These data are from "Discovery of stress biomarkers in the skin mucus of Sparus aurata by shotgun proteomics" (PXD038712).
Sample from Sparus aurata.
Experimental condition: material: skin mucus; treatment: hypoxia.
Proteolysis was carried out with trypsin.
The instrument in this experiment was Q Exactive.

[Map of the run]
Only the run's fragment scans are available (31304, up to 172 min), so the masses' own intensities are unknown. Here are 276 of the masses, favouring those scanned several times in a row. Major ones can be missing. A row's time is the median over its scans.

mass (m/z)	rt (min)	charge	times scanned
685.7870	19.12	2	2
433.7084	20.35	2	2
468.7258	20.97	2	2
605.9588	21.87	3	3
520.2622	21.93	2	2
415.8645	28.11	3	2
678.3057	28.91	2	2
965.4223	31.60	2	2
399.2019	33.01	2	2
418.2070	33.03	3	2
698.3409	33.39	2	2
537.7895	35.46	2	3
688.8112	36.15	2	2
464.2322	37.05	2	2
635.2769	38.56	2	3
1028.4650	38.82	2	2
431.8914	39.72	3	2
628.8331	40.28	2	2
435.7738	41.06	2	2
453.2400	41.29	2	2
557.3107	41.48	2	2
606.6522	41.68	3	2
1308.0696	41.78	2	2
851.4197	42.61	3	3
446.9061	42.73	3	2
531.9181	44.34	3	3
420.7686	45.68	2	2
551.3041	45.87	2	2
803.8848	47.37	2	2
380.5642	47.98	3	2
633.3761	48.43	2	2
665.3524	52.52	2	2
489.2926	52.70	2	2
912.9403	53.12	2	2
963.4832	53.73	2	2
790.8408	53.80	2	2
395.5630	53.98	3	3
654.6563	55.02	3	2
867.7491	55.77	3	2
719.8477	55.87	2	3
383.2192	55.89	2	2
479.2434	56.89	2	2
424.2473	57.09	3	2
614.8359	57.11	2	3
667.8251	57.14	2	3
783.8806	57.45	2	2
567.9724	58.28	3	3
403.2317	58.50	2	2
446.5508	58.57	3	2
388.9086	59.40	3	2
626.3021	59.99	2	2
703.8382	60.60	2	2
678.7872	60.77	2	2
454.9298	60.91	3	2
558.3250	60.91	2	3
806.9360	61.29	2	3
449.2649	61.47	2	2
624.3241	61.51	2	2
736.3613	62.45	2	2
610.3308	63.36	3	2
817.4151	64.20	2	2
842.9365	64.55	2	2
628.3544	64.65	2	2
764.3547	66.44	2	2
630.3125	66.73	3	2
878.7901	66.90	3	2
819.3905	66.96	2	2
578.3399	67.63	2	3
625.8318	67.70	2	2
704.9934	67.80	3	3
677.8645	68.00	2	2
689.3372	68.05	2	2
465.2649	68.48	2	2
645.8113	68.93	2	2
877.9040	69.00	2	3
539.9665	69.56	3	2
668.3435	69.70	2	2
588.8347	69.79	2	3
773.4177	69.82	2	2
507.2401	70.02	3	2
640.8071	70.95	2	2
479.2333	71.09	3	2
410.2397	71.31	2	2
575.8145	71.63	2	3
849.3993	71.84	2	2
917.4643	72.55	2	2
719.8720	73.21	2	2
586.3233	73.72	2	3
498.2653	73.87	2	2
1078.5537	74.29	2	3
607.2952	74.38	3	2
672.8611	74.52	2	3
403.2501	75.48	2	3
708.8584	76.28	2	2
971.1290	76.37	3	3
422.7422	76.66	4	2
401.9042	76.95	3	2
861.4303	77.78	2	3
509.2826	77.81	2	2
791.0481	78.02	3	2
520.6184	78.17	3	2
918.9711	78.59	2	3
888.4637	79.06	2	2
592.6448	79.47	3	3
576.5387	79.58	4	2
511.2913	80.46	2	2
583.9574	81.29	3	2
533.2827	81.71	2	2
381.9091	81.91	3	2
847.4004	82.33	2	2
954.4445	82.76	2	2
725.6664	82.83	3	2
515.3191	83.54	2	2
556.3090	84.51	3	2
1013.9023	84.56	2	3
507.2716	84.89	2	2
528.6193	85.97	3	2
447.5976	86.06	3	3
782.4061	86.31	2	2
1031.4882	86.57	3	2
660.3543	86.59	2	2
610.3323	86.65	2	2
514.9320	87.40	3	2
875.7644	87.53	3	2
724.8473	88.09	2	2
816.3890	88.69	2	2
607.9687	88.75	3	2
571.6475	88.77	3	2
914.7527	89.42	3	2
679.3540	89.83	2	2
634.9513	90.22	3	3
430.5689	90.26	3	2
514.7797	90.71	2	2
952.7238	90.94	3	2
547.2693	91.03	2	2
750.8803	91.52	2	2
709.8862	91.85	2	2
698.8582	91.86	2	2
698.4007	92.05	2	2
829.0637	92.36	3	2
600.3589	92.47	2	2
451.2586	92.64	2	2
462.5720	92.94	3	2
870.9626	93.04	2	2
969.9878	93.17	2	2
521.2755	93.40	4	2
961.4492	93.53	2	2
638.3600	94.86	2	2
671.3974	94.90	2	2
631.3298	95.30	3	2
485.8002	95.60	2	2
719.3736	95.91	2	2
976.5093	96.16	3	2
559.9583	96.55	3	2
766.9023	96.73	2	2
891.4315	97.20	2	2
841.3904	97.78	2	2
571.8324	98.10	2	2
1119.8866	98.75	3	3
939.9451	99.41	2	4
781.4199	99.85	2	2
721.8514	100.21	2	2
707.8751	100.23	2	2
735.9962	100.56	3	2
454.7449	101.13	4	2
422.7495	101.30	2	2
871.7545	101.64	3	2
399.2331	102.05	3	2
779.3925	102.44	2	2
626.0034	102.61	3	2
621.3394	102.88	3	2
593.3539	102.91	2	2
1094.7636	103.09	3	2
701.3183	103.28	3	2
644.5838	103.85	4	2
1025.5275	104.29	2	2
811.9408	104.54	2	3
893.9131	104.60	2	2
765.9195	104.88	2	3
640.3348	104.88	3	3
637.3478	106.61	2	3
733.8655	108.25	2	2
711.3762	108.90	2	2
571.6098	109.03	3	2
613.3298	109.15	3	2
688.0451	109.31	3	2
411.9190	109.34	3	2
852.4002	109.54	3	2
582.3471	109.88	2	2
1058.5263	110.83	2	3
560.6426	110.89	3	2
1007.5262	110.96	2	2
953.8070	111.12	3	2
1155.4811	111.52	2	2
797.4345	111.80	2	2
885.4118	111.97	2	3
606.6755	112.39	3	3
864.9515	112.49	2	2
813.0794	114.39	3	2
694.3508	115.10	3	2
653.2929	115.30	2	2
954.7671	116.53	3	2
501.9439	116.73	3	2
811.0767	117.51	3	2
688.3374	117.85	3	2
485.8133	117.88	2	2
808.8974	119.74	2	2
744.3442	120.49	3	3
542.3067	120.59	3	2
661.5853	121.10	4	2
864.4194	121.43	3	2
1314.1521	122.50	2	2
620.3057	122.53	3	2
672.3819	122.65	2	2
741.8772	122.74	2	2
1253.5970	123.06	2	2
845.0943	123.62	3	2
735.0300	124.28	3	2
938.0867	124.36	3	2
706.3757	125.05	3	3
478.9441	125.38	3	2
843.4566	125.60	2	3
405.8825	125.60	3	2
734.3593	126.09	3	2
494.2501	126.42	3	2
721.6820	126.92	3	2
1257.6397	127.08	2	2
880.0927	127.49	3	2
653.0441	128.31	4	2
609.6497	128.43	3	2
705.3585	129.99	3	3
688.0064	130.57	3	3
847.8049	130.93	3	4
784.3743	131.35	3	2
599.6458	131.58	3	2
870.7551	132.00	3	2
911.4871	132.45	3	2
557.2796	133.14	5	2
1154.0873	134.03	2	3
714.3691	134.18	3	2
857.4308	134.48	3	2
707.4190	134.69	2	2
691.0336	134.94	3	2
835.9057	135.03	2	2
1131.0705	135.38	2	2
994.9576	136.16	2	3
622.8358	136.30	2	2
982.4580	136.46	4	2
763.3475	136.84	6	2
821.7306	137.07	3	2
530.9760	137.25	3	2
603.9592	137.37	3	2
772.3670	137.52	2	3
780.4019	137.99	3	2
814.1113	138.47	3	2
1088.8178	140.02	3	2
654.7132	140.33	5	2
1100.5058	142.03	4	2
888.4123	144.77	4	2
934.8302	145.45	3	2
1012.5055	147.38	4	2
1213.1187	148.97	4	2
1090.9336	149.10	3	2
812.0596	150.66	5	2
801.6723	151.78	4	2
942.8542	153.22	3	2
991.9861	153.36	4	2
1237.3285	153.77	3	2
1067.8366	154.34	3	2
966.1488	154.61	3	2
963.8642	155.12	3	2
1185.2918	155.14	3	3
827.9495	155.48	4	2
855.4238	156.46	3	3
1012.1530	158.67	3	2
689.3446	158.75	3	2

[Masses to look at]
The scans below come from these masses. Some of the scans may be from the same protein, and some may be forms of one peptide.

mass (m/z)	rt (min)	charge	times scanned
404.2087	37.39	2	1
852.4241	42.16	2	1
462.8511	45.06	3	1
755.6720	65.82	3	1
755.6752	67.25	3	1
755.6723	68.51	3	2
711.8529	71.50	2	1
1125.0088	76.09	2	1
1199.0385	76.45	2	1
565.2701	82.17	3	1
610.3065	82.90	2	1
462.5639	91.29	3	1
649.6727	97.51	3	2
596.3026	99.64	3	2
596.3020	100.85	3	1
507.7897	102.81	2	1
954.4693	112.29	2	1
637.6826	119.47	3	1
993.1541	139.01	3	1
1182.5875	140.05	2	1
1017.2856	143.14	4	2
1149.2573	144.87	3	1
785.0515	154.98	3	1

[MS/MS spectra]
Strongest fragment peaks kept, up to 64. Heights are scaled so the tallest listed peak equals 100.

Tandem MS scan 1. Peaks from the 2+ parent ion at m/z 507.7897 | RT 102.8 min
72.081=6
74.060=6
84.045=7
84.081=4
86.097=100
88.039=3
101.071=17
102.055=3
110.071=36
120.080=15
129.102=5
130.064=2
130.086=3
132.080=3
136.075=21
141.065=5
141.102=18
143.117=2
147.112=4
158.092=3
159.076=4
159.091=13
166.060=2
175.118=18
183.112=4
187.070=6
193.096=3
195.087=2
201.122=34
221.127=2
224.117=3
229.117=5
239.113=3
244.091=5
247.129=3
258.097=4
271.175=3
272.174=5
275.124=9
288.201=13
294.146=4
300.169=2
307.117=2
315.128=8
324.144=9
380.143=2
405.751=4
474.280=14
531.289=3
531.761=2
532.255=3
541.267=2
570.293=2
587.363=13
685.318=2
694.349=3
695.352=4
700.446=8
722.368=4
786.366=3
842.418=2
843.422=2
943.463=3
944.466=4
Likeliest peptide: ADQLIWLR
ID confidence: very strong
Protein: Aspartate--tRNA ligase, cytoplasmic (DARS1, A0A671XKG4)
Peaks accounted for:
ion	m/z
imm(Q-NH3)	84.045
imm(L/I)	86.097
imm(D)	88.039
imm(Q)	101.071
y1-NH3+	158.092
a2+	159.076
imm(W)	159.091
y1+	175.118
b2+	187.070
y2-NH3+	271.175
y2+	288.201
b3+	315.128
y3+	474.280
y4+	587.363
y5+	700.446

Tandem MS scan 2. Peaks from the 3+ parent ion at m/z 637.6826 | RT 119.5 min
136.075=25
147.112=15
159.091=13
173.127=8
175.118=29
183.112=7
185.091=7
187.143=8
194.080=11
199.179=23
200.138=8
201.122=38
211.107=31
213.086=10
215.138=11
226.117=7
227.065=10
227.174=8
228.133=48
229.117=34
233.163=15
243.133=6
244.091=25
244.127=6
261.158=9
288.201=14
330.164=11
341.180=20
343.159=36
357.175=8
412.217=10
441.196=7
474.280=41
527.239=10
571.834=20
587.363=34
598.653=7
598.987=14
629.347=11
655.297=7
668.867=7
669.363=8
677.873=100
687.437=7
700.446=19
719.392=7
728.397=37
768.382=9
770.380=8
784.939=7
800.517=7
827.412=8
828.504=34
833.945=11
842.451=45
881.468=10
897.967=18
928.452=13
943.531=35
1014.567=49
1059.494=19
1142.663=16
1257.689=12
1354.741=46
Compared with scan 1, the neutral mass is about 896.46 Da heavier. Shared peaks include that scan's y1+, y2+, y3+, y4+ and y5+.
Likeliest peptide: VQDLTPDKADQLIWLR
ID confidence: very strong
Protein: Aspartate--tRNA ligase, cytoplasmic (DARS1, A0A671XKG4)
Peaks accounted for:
ion	m/z
imm(W)	159.091
y1+	175.118
int PD-CO	185.091
int LT-CO	187.143
int LI-CO	199.179
a2+	200.138
int DL-CO	201.122
b2-NH3+	211.107
int PD	213.086
int LT	215.138
int LI	227.174
b2+	228.133
int DL	229.117
int QD	244.091
int DK	244.127
y2+	288.201
int DLT	330.164
int PDK	341.180
b3+	343.159
int QDL	357.175
int PDKA	412.217
y3+	474.280
y9++	571.834
y4+	587.363
y10++	629.347
int PDKADQ	655.297
y11-H2O++	668.867
y11-NH3++	669.363
y11++	677.873
y5+	700.446
y12++	728.397
y13++	784.939
y6+	828.504
y14-NH3++	833.945
y14++	842.451
y15-NH3++	897.967
y7+	943.531
y8+	1014.567
y9+	1142.663
y10+	1257.689
y11+	1354.741

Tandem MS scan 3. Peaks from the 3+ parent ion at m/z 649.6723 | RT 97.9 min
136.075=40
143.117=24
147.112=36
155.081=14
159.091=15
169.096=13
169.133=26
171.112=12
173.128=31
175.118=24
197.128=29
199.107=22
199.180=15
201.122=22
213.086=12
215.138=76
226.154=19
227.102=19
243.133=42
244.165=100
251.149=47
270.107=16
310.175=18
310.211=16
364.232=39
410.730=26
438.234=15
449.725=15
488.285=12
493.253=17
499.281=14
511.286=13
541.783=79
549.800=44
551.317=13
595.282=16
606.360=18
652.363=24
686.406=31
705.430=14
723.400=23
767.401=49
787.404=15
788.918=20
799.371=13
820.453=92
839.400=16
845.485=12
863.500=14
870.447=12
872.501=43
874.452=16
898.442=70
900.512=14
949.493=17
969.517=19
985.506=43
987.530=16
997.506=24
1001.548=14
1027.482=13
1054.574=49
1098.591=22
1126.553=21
Likeliest peptide: no reliable match

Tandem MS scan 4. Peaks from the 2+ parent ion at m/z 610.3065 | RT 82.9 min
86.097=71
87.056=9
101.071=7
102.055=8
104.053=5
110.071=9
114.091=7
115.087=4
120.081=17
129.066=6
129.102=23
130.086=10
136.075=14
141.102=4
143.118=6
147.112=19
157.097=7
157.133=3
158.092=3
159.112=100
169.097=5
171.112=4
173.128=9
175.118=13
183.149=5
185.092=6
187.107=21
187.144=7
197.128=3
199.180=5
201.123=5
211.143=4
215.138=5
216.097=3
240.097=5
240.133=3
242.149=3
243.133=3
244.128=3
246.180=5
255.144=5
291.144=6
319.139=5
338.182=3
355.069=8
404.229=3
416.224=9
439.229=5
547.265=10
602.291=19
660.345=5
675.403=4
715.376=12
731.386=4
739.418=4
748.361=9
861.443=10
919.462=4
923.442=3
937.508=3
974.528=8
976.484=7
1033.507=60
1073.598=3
Likeliest peptide: SVGGGFIYTYR
ID confidence: very strong
Protein: Splicing factor 3B subunit 3 (SF3B3, A0A671VBP0)
Peaks accounted for:
ion	m/z
imm(L/I)	86.097
imm(F)	120.081
int VG-CO	129.102
imm(Y)	136.075
int VG	157.097
y1-NH3+	158.092
a2+	159.112
b2-H2O+	169.097
y1+	175.118
b2+	187.107
b3+	244.128
int GGGF	319.139
y2+	338.182
y3+	439.229
y4+	602.291
y5+	715.376
y7+	919.462
y8+	976.484
y9+	1033.507

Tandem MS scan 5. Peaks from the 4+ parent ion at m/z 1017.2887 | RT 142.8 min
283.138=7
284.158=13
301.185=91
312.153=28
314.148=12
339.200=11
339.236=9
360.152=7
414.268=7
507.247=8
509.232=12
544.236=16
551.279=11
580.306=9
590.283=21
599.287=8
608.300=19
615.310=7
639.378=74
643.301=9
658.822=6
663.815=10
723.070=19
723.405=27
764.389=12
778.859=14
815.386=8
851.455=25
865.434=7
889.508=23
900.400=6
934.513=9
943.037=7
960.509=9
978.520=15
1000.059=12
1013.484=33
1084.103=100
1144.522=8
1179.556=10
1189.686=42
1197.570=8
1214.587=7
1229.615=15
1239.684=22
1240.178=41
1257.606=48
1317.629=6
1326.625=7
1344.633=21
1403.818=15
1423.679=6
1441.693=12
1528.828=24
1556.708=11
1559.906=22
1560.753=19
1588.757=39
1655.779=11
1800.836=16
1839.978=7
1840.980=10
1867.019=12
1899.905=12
Likeliest peptide: MLPAMDRPMTLPSFPDVPAGGPEVGVTLPLKPDPQIPGK
ID confidence: strong
Protein: Fetuin B (LOC115591718, A0A671VS13)
Peaks accounted for:
ion	m/z
int PAGG	283.138
y3-NH3+	284.158
y3+	301.185
int PDV	312.153
int PQI	339.200
int PLK	339.236
int FPD	360.152
y4+	414.268
int PAGGPE	509.232
int PSFPD	544.236
int PDPQI	551.279
y6+	639.378
int PSFPDV	643.301
y22+++	723.070
y22+++ 13C	723.405
b7+	815.386
y8+	851.455
y18++	943.037
y20++	1000.059
y22++	1084.103
b10+	1144.522
y11+	1189.686
a11+	1229.615
y25++	1239.684
y25++ 13C	1240.178
b11+	1257.606
y13+	1403.818
b13-H2O+	1423.679
b13+	1441.693
y15+	1559.906
a14+	1560.753
b14+	1588.757
b16+	1800.836
b17+	1899.905

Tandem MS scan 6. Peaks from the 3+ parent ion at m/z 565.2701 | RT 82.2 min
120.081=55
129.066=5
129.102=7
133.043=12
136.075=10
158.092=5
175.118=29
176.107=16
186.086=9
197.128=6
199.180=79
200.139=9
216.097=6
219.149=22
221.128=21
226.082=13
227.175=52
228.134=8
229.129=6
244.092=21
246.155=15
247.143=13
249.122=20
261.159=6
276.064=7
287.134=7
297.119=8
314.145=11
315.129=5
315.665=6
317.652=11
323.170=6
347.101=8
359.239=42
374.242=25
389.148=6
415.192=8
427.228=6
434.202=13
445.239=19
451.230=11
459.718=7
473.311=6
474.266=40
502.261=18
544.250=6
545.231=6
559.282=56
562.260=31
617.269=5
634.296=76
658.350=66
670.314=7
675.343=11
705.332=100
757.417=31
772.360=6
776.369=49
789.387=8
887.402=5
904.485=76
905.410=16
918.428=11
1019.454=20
Likeliest peptide: FTGQQINEAAC[Carbamidomethyl]DLAR
ID confidence: very strong
Protein: Betaine-homocysteine methyltransferase (LOC115592654, A0A671VFF0)
Peaks accounted for:
ion	m/z
imm(F)	120.081
imm(C(cam))	133.043
y1-NH3+	158.092
y1+	175.118
int GQ	186.086
int IN-CO	200.139
int NE-CO	216.097
a2+	221.128
int NE-H2O	226.082
int IN	228.134
y2-NH3+	229.129
int NE	244.092
y2+	246.155
b2+	249.122
int C[Carbamidomethyl]D	276.064
int TGQ	287.134
int NEA-H2O	297.119
int GQQ	314.145
int NEA	315.129
y5++	317.652
int AC[Carbamidomethyl]D	347.101
y3+	359.239
int C[Carbamidomethyl]DL	389.148
int TGQQ	415.192
int GQQI	427.228
b4+	434.202
y4+	474.266
b5-H2O+	544.250
b5-NH3+	545.231
b5+	562.260
y5-NH3+	617.269
y5+	634.296
b6+	675.343
y6+	705.332
b7-NH3+	772.360
y7+	776.369
b7+	789.387
y8-H2O+	887.402
y8+	905.410
b8+	918.428
y9+	1019.454

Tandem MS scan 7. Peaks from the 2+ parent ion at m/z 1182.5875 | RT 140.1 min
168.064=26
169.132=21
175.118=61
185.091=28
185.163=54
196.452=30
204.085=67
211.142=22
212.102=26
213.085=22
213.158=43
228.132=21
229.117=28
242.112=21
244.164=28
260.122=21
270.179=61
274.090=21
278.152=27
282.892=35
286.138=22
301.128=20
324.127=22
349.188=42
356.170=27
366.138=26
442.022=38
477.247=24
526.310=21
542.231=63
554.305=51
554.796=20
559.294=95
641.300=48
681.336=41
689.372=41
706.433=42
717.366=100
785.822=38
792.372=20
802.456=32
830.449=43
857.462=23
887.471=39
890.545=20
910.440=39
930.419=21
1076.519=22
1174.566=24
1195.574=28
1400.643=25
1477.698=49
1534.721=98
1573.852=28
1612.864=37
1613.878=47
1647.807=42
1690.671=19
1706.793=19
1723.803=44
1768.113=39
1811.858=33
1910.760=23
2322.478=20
Likeliest peptide: VIGFHYLGPNAGEVTQGFGAAMK
ID confidence: strong
Protein: thioredoxin-disulfide reductase (NADPH) (TXNRD3, A0A671UZH0)
Peaks accounted for:
ion	m/z
a2+	185.163
b2+	213.158
b3+	270.179
y2+	278.152
int GEV	286.138
y3+	349.188
y5+	477.247
a5+	526.310
b5+	554.305
y7+	681.336
a6+	689.372
b6+	717.366
y8-NH3+	792.372
a7+	802.456
b7+	830.449
b8+	887.471
y9+	910.440
y21++	1076.519
y12+	1195.574
y15+	1477.698
y16+	1534.721
y17+	1647.807

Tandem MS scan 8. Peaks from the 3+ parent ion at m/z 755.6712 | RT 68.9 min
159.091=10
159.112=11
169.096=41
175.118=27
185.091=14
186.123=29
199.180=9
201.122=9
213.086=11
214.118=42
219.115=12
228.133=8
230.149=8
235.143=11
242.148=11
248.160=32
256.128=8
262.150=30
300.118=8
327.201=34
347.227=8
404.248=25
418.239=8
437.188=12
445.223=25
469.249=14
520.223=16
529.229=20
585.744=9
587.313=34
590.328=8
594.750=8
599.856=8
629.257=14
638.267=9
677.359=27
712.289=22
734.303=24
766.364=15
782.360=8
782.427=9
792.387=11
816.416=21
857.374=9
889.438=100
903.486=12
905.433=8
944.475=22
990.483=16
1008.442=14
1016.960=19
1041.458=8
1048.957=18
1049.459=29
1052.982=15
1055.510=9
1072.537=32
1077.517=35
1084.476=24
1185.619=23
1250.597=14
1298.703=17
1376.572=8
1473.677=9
Likeliest peptide: PASGRPMC[Carbamidomethyl]PSM[Oxidation]STPDSWGVTK
ID confidence: moderate
Other candidates: PASGRPM[Oxidation]C[Carbamidomethyl]PSMSTPDSWGVTK [very weak]
Protein: Betaine-homocysteine methyltransferase (LOC115592654, A0A671VFF0)
Fragments explained for the leading candidate:
ion	m/z
imm(W)	159.091
b2+	169.096
int PS	185.091
int VT	201.122
int PD	213.086
a3+	228.133
y2-H2O+	230.149
y2+	248.160
b3+	256.128
int PDS	300.118
y3+	347.227
y4+	404.248
y8++	445.223
b5+	469.249
b11-H2O++	585.744
y5+	590.328
b11++	594.750
b12-H2O++	629.257
b12++	638.267
y6+	677.359
y7+	792.387
b8+	857.374
y8+	889.438
y9+	990.483
y19-CH4SO++	1016.960
b10+	1041.458
y19++	1048.957
y19++ 13C	1049.459
y10+	1077.517
y20++	1084.476
b13+	1376.572

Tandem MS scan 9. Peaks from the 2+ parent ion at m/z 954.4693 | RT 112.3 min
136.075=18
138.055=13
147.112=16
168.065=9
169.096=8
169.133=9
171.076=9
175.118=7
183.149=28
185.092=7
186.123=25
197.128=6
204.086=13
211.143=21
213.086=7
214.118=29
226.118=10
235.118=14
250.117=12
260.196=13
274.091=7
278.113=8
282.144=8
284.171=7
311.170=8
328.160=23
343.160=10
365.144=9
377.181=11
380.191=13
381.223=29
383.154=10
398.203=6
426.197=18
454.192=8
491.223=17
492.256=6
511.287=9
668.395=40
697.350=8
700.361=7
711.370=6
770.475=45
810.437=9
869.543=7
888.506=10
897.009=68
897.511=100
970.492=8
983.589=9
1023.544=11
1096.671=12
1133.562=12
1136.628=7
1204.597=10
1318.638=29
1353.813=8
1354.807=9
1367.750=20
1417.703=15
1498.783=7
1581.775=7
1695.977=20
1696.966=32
Likeliest peptide: NVNYVNAYAEFIEPHK
ID confidence: very strong
Protein: thioredoxin-disulfide reductase (NADPH) (TXNRD3, A0A671UZH0)
Peaks accounted for:
ion	m/z
imm(Y)	136.075
y1+	147.112
a2+	186.123
b2+	214.118
y2+	284.171
b3+	328.160
int VNY	377.181
y3+	381.223
b4+	491.223
y4-H2O+	492.256
y8+	970.492
y9+	1133.562
y10+	1204.597
y11+	1318.638
y12+	1417.703
Further peaks fit a co-eluting peptide: IPPSSAGTVLNVPAGATILK/2 at m/z 953.55, with b2+ 211.143, y2+ 260.196, b8+ 711.370, y8+ 770.475, b9+ 810.437, y9+ 869.543, y10+ 983.589, y11+ 1096.671, b12+ 1136.628, y14+ 1353.813

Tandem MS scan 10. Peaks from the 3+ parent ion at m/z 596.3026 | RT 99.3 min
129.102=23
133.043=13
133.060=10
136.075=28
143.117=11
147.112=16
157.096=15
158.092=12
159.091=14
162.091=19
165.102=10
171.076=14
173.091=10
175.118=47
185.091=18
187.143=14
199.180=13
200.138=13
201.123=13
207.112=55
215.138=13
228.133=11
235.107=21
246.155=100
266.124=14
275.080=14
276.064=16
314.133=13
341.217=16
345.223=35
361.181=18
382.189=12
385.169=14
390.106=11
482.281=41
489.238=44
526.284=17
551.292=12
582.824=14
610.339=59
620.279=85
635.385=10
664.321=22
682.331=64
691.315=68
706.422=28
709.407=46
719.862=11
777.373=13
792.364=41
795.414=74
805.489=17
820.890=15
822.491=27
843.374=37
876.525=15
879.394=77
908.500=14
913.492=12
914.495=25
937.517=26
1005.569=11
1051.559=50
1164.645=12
Likeliest peptide: LMHQTALLSTAMQDAR
ID confidence: very strong
Protein: thioredoxin-disulfide reductase (NADPH) (TXNRD3, A0A671UZH0)
Peaks accounted for:
ion	m/z
y1-NH3+	158.092
int TA	173.091
y1+	175.118
int LS	201.123
y2+	246.155
int HQ	266.124
y3+	361.181
b3+	382.189
y4+	489.238
y5+	620.279
b6-H2O+	664.321
b6+	682.331
y6+	691.315
y7+	792.364
b7+	795.414
y8+	879.394
b8+	908.500
Further peaks fit a co-eluting peptide: FSDC[Carbamidomethyl]NLNDLVQHGLR/3 at m/z 596.62, with b2+ 235.107, y3+ 345.223, y4+ 482.281, y5+ 610.339, y6+ 709.407, y7+ 822.491, y8+ 937.517, y9+ 1051.559, y10+ 1164.645

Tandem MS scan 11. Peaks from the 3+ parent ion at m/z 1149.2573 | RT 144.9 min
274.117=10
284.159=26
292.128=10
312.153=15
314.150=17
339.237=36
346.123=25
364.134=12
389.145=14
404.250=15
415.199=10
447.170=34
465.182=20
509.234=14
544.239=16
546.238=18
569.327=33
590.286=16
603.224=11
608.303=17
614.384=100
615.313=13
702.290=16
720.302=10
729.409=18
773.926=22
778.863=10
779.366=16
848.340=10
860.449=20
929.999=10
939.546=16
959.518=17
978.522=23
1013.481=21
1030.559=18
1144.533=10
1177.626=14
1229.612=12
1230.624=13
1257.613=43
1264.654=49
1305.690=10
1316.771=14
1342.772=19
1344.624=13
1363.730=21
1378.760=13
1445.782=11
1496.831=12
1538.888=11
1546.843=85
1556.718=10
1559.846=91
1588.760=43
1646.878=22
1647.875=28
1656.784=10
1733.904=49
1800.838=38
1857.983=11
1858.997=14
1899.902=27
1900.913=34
Relative to scan 5, the neutral mass is about 620.38 Da lighter. Shared peaks include that scan's b10+, b11+, b14+, b16+ and b17+. Moved by the same mass, divided by the ion's charge: that scan's y15+ to 939.546 (y9+ here), y22++ to 773.926 (y16++ here).
Likeliest peptide: MLPAMDRPMTLPSFPDVPAGGPEVGVTLPLKPD
ID confidence: strong
Protein: Fetuin B (LOC115591718, A0A671VS13)
Peaks accounted for:
ion	m/z
int PDV	312.153
int PLK	339.237
int PAGGPE	509.234
int PSFPD	544.239
y5+	569.327
y16++	773.926
y9+	939.546
b10+	1144.533
a11+	1229.612
a11+ 13C	1230.624
b11+	1257.613
y14+	1378.760
y16+	1546.843
b14+	1588.760
b16+	1800.838
y19+	1857.983
y19+ 13C	1858.997
b17+	1899.902
b17+ 13C	1900.913

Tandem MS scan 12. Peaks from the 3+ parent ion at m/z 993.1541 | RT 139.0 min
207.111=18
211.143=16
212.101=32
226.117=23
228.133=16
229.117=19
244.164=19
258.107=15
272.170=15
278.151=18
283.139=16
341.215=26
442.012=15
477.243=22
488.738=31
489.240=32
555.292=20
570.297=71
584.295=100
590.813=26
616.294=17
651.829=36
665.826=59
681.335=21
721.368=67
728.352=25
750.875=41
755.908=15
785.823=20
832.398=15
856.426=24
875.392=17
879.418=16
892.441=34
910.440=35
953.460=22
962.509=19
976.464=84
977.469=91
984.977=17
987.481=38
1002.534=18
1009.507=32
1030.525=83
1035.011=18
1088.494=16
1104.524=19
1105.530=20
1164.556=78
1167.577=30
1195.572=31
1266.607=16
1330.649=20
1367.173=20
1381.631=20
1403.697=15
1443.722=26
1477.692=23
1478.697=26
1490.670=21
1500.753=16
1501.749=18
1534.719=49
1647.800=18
Relative to scan 7, this peptide measures about 613.28 Da heavier. The peaks in common include scan 7's y2+, y5+, y7+, y9+, y12+, y15+, y16+ and y17+. Moved by the same mass: that scan's b5+ to 1167.577 (b10+ here), b6+ to 1330.649 (b11+ here), b7+ to 1443.722 (b12+ here), b8+ to 1500.753 (b13+ here).
Likeliest peptide: LDNDRVIGFHYLGPNAGEVTQGFGAAMK
ID confidence: strong
Protein: thioredoxin-disulfide reductase (NADPH) (TXNRD3, A0A671UZH0)
Peaks accounted for:
ion	m/z
int PN	212.101
b2+	229.117
int AGE	258.107
y2+	278.151
int PNA	283.139
y5+	477.243
b10++	584.295
b11++	665.826
y7+	681.335
b13++	750.875
b15++	856.426
y9+	910.440
b18-NH3++	976.464
b18++	984.977
precursor-NH3+++	987.481
a9+	1002.534
y10+	1009.507
b9+	1030.525
b10+	1167.577
y12+	1195.572
y13+	1266.607
b11+	1330.649
b12+	1443.722
y15+	1477.692
y15+ 13C	1478.697
b13+	1500.753
b13+ 13C	1501.749
y16+	1534.719
y17+	1647.800

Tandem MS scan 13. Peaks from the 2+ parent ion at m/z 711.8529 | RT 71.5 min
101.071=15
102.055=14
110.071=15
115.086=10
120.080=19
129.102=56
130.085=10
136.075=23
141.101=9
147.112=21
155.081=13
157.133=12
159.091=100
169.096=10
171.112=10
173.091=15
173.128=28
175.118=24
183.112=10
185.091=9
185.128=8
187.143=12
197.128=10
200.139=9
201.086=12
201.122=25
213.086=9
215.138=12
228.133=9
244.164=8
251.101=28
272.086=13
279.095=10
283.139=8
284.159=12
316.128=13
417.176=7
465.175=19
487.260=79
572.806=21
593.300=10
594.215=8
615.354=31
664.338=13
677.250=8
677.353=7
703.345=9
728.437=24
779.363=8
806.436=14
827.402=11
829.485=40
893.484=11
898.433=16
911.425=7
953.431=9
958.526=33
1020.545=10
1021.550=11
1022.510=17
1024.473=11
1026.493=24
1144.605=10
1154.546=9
Likeliest peptide: DYWETLKPASGR
ID confidence: very strong
Protein: Betaine-homocysteine methyltransferase (LOC115592654, A0A671VFF0)
Peaks accounted for:
ion	m/z
imm(E)	102.055
imm(Y)	136.075
int PA-CO	141.101
imm(W)	159.091
int PA	169.096
y1+	175.118
int TL-CO	187.143
int TL-H2O	197.128
int TL	215.138
a2+	251.101
b2+	279.095
int WE	316.128
int WET	417.176
b3+	465.175
y5+	487.260
y10++	572.806
b4+	594.215
y6+	615.354
b5-H2O+	677.250
y7+	728.437
y8+	829.485
y9+	958.526
y10+	1144.605

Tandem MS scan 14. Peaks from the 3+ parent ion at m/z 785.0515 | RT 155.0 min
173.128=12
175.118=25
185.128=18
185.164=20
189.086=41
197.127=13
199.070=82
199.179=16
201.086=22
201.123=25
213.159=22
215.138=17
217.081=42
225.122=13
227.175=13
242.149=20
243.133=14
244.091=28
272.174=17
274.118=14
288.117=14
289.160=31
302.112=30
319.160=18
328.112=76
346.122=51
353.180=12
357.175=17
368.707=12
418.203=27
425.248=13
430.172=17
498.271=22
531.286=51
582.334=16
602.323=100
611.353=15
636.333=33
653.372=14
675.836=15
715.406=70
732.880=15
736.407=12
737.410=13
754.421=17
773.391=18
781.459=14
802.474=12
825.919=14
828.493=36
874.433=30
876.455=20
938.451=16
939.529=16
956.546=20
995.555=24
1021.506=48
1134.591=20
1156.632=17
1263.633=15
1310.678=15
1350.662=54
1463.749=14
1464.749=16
Likeliest peptide: no reliable match
Part of the spectrum fits: RTGPAVATLAGVSEAESLIADNEVAVIGFFK/4 at m/z 783.92, with y4+ 498.271, b6+ 582.334, y5+ 611.353, b7+ 653.372, b8+ 754.421, y7+ 781.459

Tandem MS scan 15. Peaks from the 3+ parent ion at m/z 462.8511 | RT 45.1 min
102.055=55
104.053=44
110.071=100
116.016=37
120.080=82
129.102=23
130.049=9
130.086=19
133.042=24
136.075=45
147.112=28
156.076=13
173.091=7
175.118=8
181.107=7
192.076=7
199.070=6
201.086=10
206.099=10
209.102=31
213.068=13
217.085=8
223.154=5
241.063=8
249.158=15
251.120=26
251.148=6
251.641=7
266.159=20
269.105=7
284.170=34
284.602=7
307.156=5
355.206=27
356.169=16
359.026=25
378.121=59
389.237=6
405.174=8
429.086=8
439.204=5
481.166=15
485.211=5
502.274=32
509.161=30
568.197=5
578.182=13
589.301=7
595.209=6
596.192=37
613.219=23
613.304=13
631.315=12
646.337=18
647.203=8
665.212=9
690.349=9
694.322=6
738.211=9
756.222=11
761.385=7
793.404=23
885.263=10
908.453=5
Likeliest peptide: C[Pyro-carbamidomethyl]PHMSC[Carbamidomethyl]EFAHK
ID confidence: moderate
Protein: Fetuin B (LOC115591718, A0A671VS13), if the peptide is right
Peaks accounted for:
ion	m/z
imm(E)	102.055
imm(M)	104.053
imm(H)	110.071
a1+	116.016
imm(F)	120.080
y1-H2O+	129.102
y1-NH3+	130.086
imm(C(cam))	133.042
y1+	147.112
int AH-CO	181.107
int AH	209.102
a2+	213.068
b2+	241.063
y4++	251.641
y2-H2O+	266.159
int HM	269.105
y2+	284.170
y5-H2O++	307.156
y3+	355.206
int FAH	356.169
b3+	378.121
a4+	481.166
int EFAH	485.211
y4+	502.274
b4+	509.161
a5+	568.197
b5-H2O+	578.182
b5+	596.192
int PHMSC[Carbamidomethyl]	613.219
y5-H2O+	613.304
y5+	631.315
b6-H2O+	738.211
b6+	756.222
b7+	885.263

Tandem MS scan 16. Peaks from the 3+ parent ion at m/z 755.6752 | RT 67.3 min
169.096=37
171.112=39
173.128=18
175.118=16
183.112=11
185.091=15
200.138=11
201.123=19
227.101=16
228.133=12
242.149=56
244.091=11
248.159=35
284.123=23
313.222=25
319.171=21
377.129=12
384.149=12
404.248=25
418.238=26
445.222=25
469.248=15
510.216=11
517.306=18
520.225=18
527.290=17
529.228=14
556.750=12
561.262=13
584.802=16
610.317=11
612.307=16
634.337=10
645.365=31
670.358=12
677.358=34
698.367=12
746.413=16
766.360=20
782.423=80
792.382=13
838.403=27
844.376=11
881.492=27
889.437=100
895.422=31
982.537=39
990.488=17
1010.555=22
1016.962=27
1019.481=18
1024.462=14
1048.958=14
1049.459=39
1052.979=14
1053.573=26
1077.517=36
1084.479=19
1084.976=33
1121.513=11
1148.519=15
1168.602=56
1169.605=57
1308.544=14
Likeliest peptide: PASGRPM[Oxidation]C[Carbamidomethyl]PSMSTPDSWGVTK
ID confidence: strong
Other candidates: PASGRPMC[Carbamidomethyl]PSM[Oxidation]STPDSWGVTK [very weak]
Protein: Betaine-homocysteine methyltransferase (LOC115592654, A0A671VFF0)
Fragments explained for the leading candidate:
ion	m/z
b2+	169.096
a3+	228.133
y2+	248.159
y4+	404.248
y8++	445.222
b5+	469.248
b10-H2O++	520.225
b10++	529.228
y6+	677.358
y7+	792.382
y8+	889.437
y9+	990.488
y19-CH4SO++	1016.962
y19++	1048.958
y10+	1077.517
y20++	1084.479
y20++ 13C	1084.976

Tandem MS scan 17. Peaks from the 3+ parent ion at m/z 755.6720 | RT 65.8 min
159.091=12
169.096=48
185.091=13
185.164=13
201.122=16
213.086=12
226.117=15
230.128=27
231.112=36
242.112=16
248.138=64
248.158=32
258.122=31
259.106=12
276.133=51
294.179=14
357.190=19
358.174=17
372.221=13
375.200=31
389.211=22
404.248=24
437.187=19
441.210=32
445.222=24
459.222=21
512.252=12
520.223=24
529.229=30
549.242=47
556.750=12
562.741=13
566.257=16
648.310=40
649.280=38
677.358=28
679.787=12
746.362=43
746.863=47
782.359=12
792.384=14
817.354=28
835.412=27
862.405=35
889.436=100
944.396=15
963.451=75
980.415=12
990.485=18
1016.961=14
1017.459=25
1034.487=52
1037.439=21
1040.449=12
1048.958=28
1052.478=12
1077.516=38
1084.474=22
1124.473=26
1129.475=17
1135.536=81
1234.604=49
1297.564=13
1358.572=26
The same precursor as scan 16. Shared peaks include scan 16's y6+, y7+, y8+, y8++, y9+, y10+, y19++ and y20++.
Likeliest peptide: PASGRPM[Oxidation]C[Carbamidomethyl]PSMSTPDSWGVTK
ID confidence: very strong
Protein: Betaine-homocysteine methyltransferase (LOC115592654, A0A671VFF0)
Peaks accounted for:
ion	m/z
imm(W)	159.091
b2+	169.096
y2+	248.158
y4+	404.248
b8++	437.187
y8++	445.222
b10-H2O++	520.223
b10++	529.229
y6+	677.358
b13-H2O++	679.787
y7+	792.384
y8+	889.436
y9+	990.485
y19-CH4SO++	1016.961
y19-CH4SO++ 13C	1017.459
y19-NH3++	1040.449
y19++	1048.958
y20-CH4SO++	1052.478
y10+	1077.516
y20++	1084.474

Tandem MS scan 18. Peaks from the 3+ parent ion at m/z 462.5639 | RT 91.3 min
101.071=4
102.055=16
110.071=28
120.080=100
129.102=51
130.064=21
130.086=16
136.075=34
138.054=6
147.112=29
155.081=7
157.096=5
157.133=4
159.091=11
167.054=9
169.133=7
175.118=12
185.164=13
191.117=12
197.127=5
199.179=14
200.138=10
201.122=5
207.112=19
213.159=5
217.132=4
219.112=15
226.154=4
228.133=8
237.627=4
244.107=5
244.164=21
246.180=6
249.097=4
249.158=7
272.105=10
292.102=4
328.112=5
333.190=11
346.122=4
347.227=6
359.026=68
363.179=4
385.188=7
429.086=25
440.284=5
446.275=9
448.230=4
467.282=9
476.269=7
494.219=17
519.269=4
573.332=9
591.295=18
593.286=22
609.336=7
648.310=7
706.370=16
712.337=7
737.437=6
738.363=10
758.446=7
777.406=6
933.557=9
Likeliest peptide: KFGWEFDETVK
ID confidence: very strong
Protein: thioredoxin-disulfide reductase (NADPH) (TXNRD3, A0A671UZH0)
Peaks accounted for:
ion	m/z
imm(E)	102.055
imm(F)	120.080
y1-H2O+	129.102
y1-NH3+	130.086
y1+	147.112
imm(W)	159.091
y2+	246.180
int DET-H2O	328.112
b3+	333.190
int DET	346.122
y3+	347.227
y4+	476.269
b4+	519.269
y5+	591.295
b5+	648.310
y6+	738.363
Further peaks fit a co-eluting peptide: FAIVMMGR/2 at m/z 462.74, with y1+ 175.118, b2+ 219.112, y3+ 363.179, y4+ 494.219, y5+ 593.286, y6+ 706.370, y7+ 777.406

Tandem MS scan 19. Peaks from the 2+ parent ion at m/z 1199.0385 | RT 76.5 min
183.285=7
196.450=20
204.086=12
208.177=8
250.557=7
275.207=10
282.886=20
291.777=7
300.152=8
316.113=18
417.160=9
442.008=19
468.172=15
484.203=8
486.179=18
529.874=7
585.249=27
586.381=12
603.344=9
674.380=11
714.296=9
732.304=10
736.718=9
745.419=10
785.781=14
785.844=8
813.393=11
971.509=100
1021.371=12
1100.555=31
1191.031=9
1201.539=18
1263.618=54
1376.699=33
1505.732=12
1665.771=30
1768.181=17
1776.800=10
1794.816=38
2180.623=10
Likeliest peptide: DAETSVEC[Carbamidomethyl]EIYEPEAAEAQKK
ID confidence: very strong
Protein: Fetuin B (LOC115591718, A0A671VS13)
Peaks accounted for:
ion	m/z
y2+	275.207
b3+	316.113
b4+	417.160
b5-H2O+	486.179
b6-H2O+	585.249
y5+	603.344
y6+	674.380
b7-H2O+	714.296
b7+	732.304
y7+	745.419
y9+	971.509
b9+	1021.371
y10+	1100.555
y11+	1263.618
y12+	1376.699
y13+	1505.732
y14+	1665.771
y15-H2O+	1776.800
y15+	1794.816

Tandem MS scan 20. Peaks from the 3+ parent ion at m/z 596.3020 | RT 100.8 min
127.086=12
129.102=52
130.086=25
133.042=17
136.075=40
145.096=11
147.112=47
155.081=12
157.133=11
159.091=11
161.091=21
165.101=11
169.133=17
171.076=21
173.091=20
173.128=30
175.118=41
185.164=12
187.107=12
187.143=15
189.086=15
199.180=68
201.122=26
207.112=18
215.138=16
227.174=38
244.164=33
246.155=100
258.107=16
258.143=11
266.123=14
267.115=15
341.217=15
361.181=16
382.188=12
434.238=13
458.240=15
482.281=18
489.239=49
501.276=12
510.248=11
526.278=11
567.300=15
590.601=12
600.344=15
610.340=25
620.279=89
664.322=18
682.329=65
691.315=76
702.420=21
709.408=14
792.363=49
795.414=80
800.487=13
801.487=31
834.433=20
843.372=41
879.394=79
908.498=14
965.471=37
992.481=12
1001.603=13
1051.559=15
The same precursor as scan 10, but 2 min later. Shared peaks include scan 10's y1+, y2+, y3+, y4+, y5+, y6+, y7+ and y8+.
Likeliest peptide: LMHQTALLSTAMQDAR
ID confidence: very strong
Protein: thioredoxin-disulfide reductase (NADPH) (TXNRD3, A0A671UZH0)
Peaks accounted for:
ion	m/z
int TA-CO	145.096
int TA-H2O	155.081
int ST-CO	161.091
int ST-H2O	171.076
int TA	173.091
int LS-CO	173.128
y1+	175.118
int ST	189.086
int LL-CO	199.180
int LS	201.122
int LL	227.174
y2+	246.155
int HQ	266.123
y3+	361.181
b3+	382.188
y4+	489.239
b4+	510.248
y5+	620.279
b6-H2O+	664.322
b6+	682.329
y6+	691.315
y7+	792.363
b7+	795.414
y8+	879.394
b8+	908.498
y9+	992.481

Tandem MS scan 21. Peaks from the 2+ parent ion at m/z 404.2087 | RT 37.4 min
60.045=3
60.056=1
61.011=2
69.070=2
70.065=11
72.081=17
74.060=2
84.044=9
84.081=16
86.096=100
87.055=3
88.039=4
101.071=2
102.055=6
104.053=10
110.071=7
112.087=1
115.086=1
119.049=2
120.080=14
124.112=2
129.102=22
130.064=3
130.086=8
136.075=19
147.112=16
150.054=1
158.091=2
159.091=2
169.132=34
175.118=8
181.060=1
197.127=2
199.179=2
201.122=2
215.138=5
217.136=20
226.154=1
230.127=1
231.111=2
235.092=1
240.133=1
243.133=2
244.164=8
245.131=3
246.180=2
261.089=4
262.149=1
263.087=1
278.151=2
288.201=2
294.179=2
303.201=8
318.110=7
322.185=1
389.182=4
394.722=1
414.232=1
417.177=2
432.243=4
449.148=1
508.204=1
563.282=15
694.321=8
Likeliest peptide: LMMEGVK
ID confidence: very strong
Protein: Betaine-homocysteine methyltransferase (LOC115592654, A0A671VFF0)
Peaks accounted for:
ion	m/z
imm(V)	72.081
imm(E-H2O)	84.044
imm(K-NH3)	84.081
imm(L/I)	86.096
imm(E)	102.055
imm(M)	104.053
y1-H2O+	129.102
y1-NH3+	130.086
y1+	147.112
a2+	217.136
int MM-CO	235.092
b2+	245.131
y2+	246.180
int ME	261.089
int MM	263.087
y3+	303.201
int MEG	318.110
y4-H2O+	414.232
int MEGV	417.177
y4+	432.243
int MMEG	449.148
y5+	563.282
y6+	694.321

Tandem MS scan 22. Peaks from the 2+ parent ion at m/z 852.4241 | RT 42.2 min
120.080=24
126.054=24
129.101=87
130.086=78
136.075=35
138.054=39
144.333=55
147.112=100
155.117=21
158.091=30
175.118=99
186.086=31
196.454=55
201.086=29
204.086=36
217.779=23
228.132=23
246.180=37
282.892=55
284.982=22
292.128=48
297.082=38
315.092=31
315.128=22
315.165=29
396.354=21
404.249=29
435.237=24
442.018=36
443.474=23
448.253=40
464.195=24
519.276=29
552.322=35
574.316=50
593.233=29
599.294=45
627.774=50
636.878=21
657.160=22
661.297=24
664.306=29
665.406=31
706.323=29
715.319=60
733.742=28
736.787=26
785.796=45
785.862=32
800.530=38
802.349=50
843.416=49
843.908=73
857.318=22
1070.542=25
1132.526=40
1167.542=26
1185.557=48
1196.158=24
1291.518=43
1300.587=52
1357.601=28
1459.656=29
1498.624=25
Likeliest peptide: RGPQLIC[Carbamidomethyl]TGSDDGTVK
ID confidence: very strong
Protein: U5 small nuclear ribonucleoprotein 40 kDa protein (SNRNP40, A0A671U937)
Peaks accounted for:
ion	m/z
y1-H2O+	129.101
y1-NH3+	130.086
y1+	147.112
y2+	246.180
y4+	404.249
y5+	519.276
b5+	552.322
b6+	665.406
precursor-H2O++	843.416
precursor-NH3++	843.908
b10+	1070.542
b11-H2O+	1167.542
b11+	1185.557
b12+	1300.587
b13+	1357.601

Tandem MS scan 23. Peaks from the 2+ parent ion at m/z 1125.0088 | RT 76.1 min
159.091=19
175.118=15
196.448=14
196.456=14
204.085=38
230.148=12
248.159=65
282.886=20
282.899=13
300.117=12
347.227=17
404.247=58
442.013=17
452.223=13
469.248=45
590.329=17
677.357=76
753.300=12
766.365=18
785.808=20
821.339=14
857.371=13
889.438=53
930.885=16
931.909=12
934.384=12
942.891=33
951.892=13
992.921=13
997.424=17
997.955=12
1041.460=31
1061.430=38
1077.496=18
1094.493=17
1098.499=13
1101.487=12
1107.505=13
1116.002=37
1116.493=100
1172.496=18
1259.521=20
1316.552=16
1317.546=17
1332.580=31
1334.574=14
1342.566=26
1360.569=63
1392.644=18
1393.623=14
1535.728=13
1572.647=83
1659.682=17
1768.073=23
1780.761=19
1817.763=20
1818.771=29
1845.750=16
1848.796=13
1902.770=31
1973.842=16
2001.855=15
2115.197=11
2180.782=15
Compared with scan 17, this peptide measures about 15.99 Da lighter. Recurring here: scan 17's y2+, y4+, y6+ and y8+.
Likeliest peptide: PASGRPMC[Carbamidomethyl]PSMSTPDSWGVTK
ID confidence: very strong
Protein: Betaine-homocysteine methyltransferase (LOC115592654, A0A671VFF0)
Peaks accounted for:
ion	m/z
imm(W)	159.091
y2-H2O+	230.148
y2+	248.159
int PDS	300.117
y3+	347.227
y4+	404.247
b5-NH3+	452.223
b5+	469.248
y5+	590.329
y6+	677.357
b16-H2O++	821.339
b8+	857.371
y8+	889.438
b18-H2O++	942.891
b18++	951.892
b19-NH3++	992.921
b10+	1041.460
precursor-H2O++	1116.002
precursor-NH3++	1116.493
b11+	1172.496
b12+	1259.521
a13+	1332.580
b13-H2O+	1342.566
b13+	1360.569
y13+	1392.644
b15+	1572.647
b16+	1659.682
y16+	1780.761
a17+	1817.763
a17+ 13C	1818.771
b17+	1845.750
b18+	1902.770
a19+	1973.842
b19+	2001.855

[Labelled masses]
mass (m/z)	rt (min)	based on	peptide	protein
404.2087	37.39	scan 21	LMMEGVK	Betaine-homocysteine methyltransferase (A0A671VFF0)
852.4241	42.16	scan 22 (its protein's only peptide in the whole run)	RGPQLIC[Carbamidomethyl]TGSDDGTVK	SNRNP40 (rests on one peptide)
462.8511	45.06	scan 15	C[Pyro-carbamidomethyl]PHMSC[Carbamidomethyl]EFAHK (uncertain)	Fetuin B (A0A671VS13), if the peptide is right
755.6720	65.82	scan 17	PASGRPM[Oxidation]C[Carbamidomethyl]PSMSTPDSWGVTK	Betaine-homocysteine methyltransferase (A0A671VFF0)
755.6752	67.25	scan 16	PASGRPM[Oxidation]C[Carbamidomethyl]PSMSTPDSWGVTK (site uncertain)	Betaine-homocysteine methyltransferase (A0A671VFF0)
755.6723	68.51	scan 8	PASGRPMC[Carbamidomethyl]PSM[Oxidation]STPDSWGVTK (site uncertain)	Betaine-homocysteine methyltransferase (A0A671VFF0)
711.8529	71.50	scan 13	DYWETLKPASGR	Betaine-homocysteine methyltransferase (A0A671VFF0)
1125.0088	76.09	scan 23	PASGRPMC[Carbamidomethyl]PSMSTPDSWGVTK	Betaine-homocysteine methyltransferase (A0A671VFF0)
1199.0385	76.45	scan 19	DAETSVEC[Carbamidomethyl]EIYEPEAAEAQKK	Fetuin B (A0A671VS13)
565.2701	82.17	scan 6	FTGQQINEAAC[Carbamidomethyl]DLAR	Betaine-homocysteine methyltransferase (A0A671VFF0)
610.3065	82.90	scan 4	SVGGGFIYTYR	SF3B3
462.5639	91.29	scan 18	KFGWEFDETVK	TXNRD3
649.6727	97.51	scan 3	unassigned	-
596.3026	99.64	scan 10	LMHQTALLSTAMQDAR	TXNRD3
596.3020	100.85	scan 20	LMHQTALLSTAMQDAR	TXNRD3
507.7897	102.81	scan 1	ADQLIWLR	DARS1
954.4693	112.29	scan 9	NVNYVNAYAEFIEPHK	TXNRD3
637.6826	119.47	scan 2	VQDLTPDKADQLIWLR	DARS1
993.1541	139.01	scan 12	LDNDRVIGFHYLGPNAGEVTQGFGAAMK	TXNRD3
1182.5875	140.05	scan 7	VIGFHYLGPNAGEVTQGFGAAMK	TXNRD3
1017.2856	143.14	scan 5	MLPAMDRPMTLPSFPDVPAGGPEVGVTLPLKPDPQIPGK	Fetuin B (A0A671VS13)
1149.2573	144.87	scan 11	MLPAMDRPMTLPSFPDVPAGGPEVGVTLPLKPD	Fetuin B (A0A671VS13)
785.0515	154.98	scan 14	unassigned	-

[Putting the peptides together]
- Scans 1 and 2: 2 peptides of Aspartate--tRNA ligase, cytoplasmic (DARS1, A0A671XKG4). These scans cover residues 78-93 of its 531 residues.
- Scans 5, 11 and 19: 3 peptides of Fetuin B (LOC115591718, A0A671VS13). These scans cover residues 332-352 and 514-552 of its 592 residues. Scan 15 may belong here too.
- Scans 6, 8, 13, 16, 17, 21 and 23: 4 peptides of Betaine-homocysteine methyltransferase (LOC115592654, A0A671VFF0). These scans cover residues 129-143, 265-271 and 385-412 of its 440 residues.
- Scans 7, 9, 10, 12, 18 and 20: 5 peptides of thioredoxin-disulfide reductase (NADPH) (TXNRD3, A0A671UZH0). These scans cover residues 185-211, 240-255 and 546-573 of its 608 residues.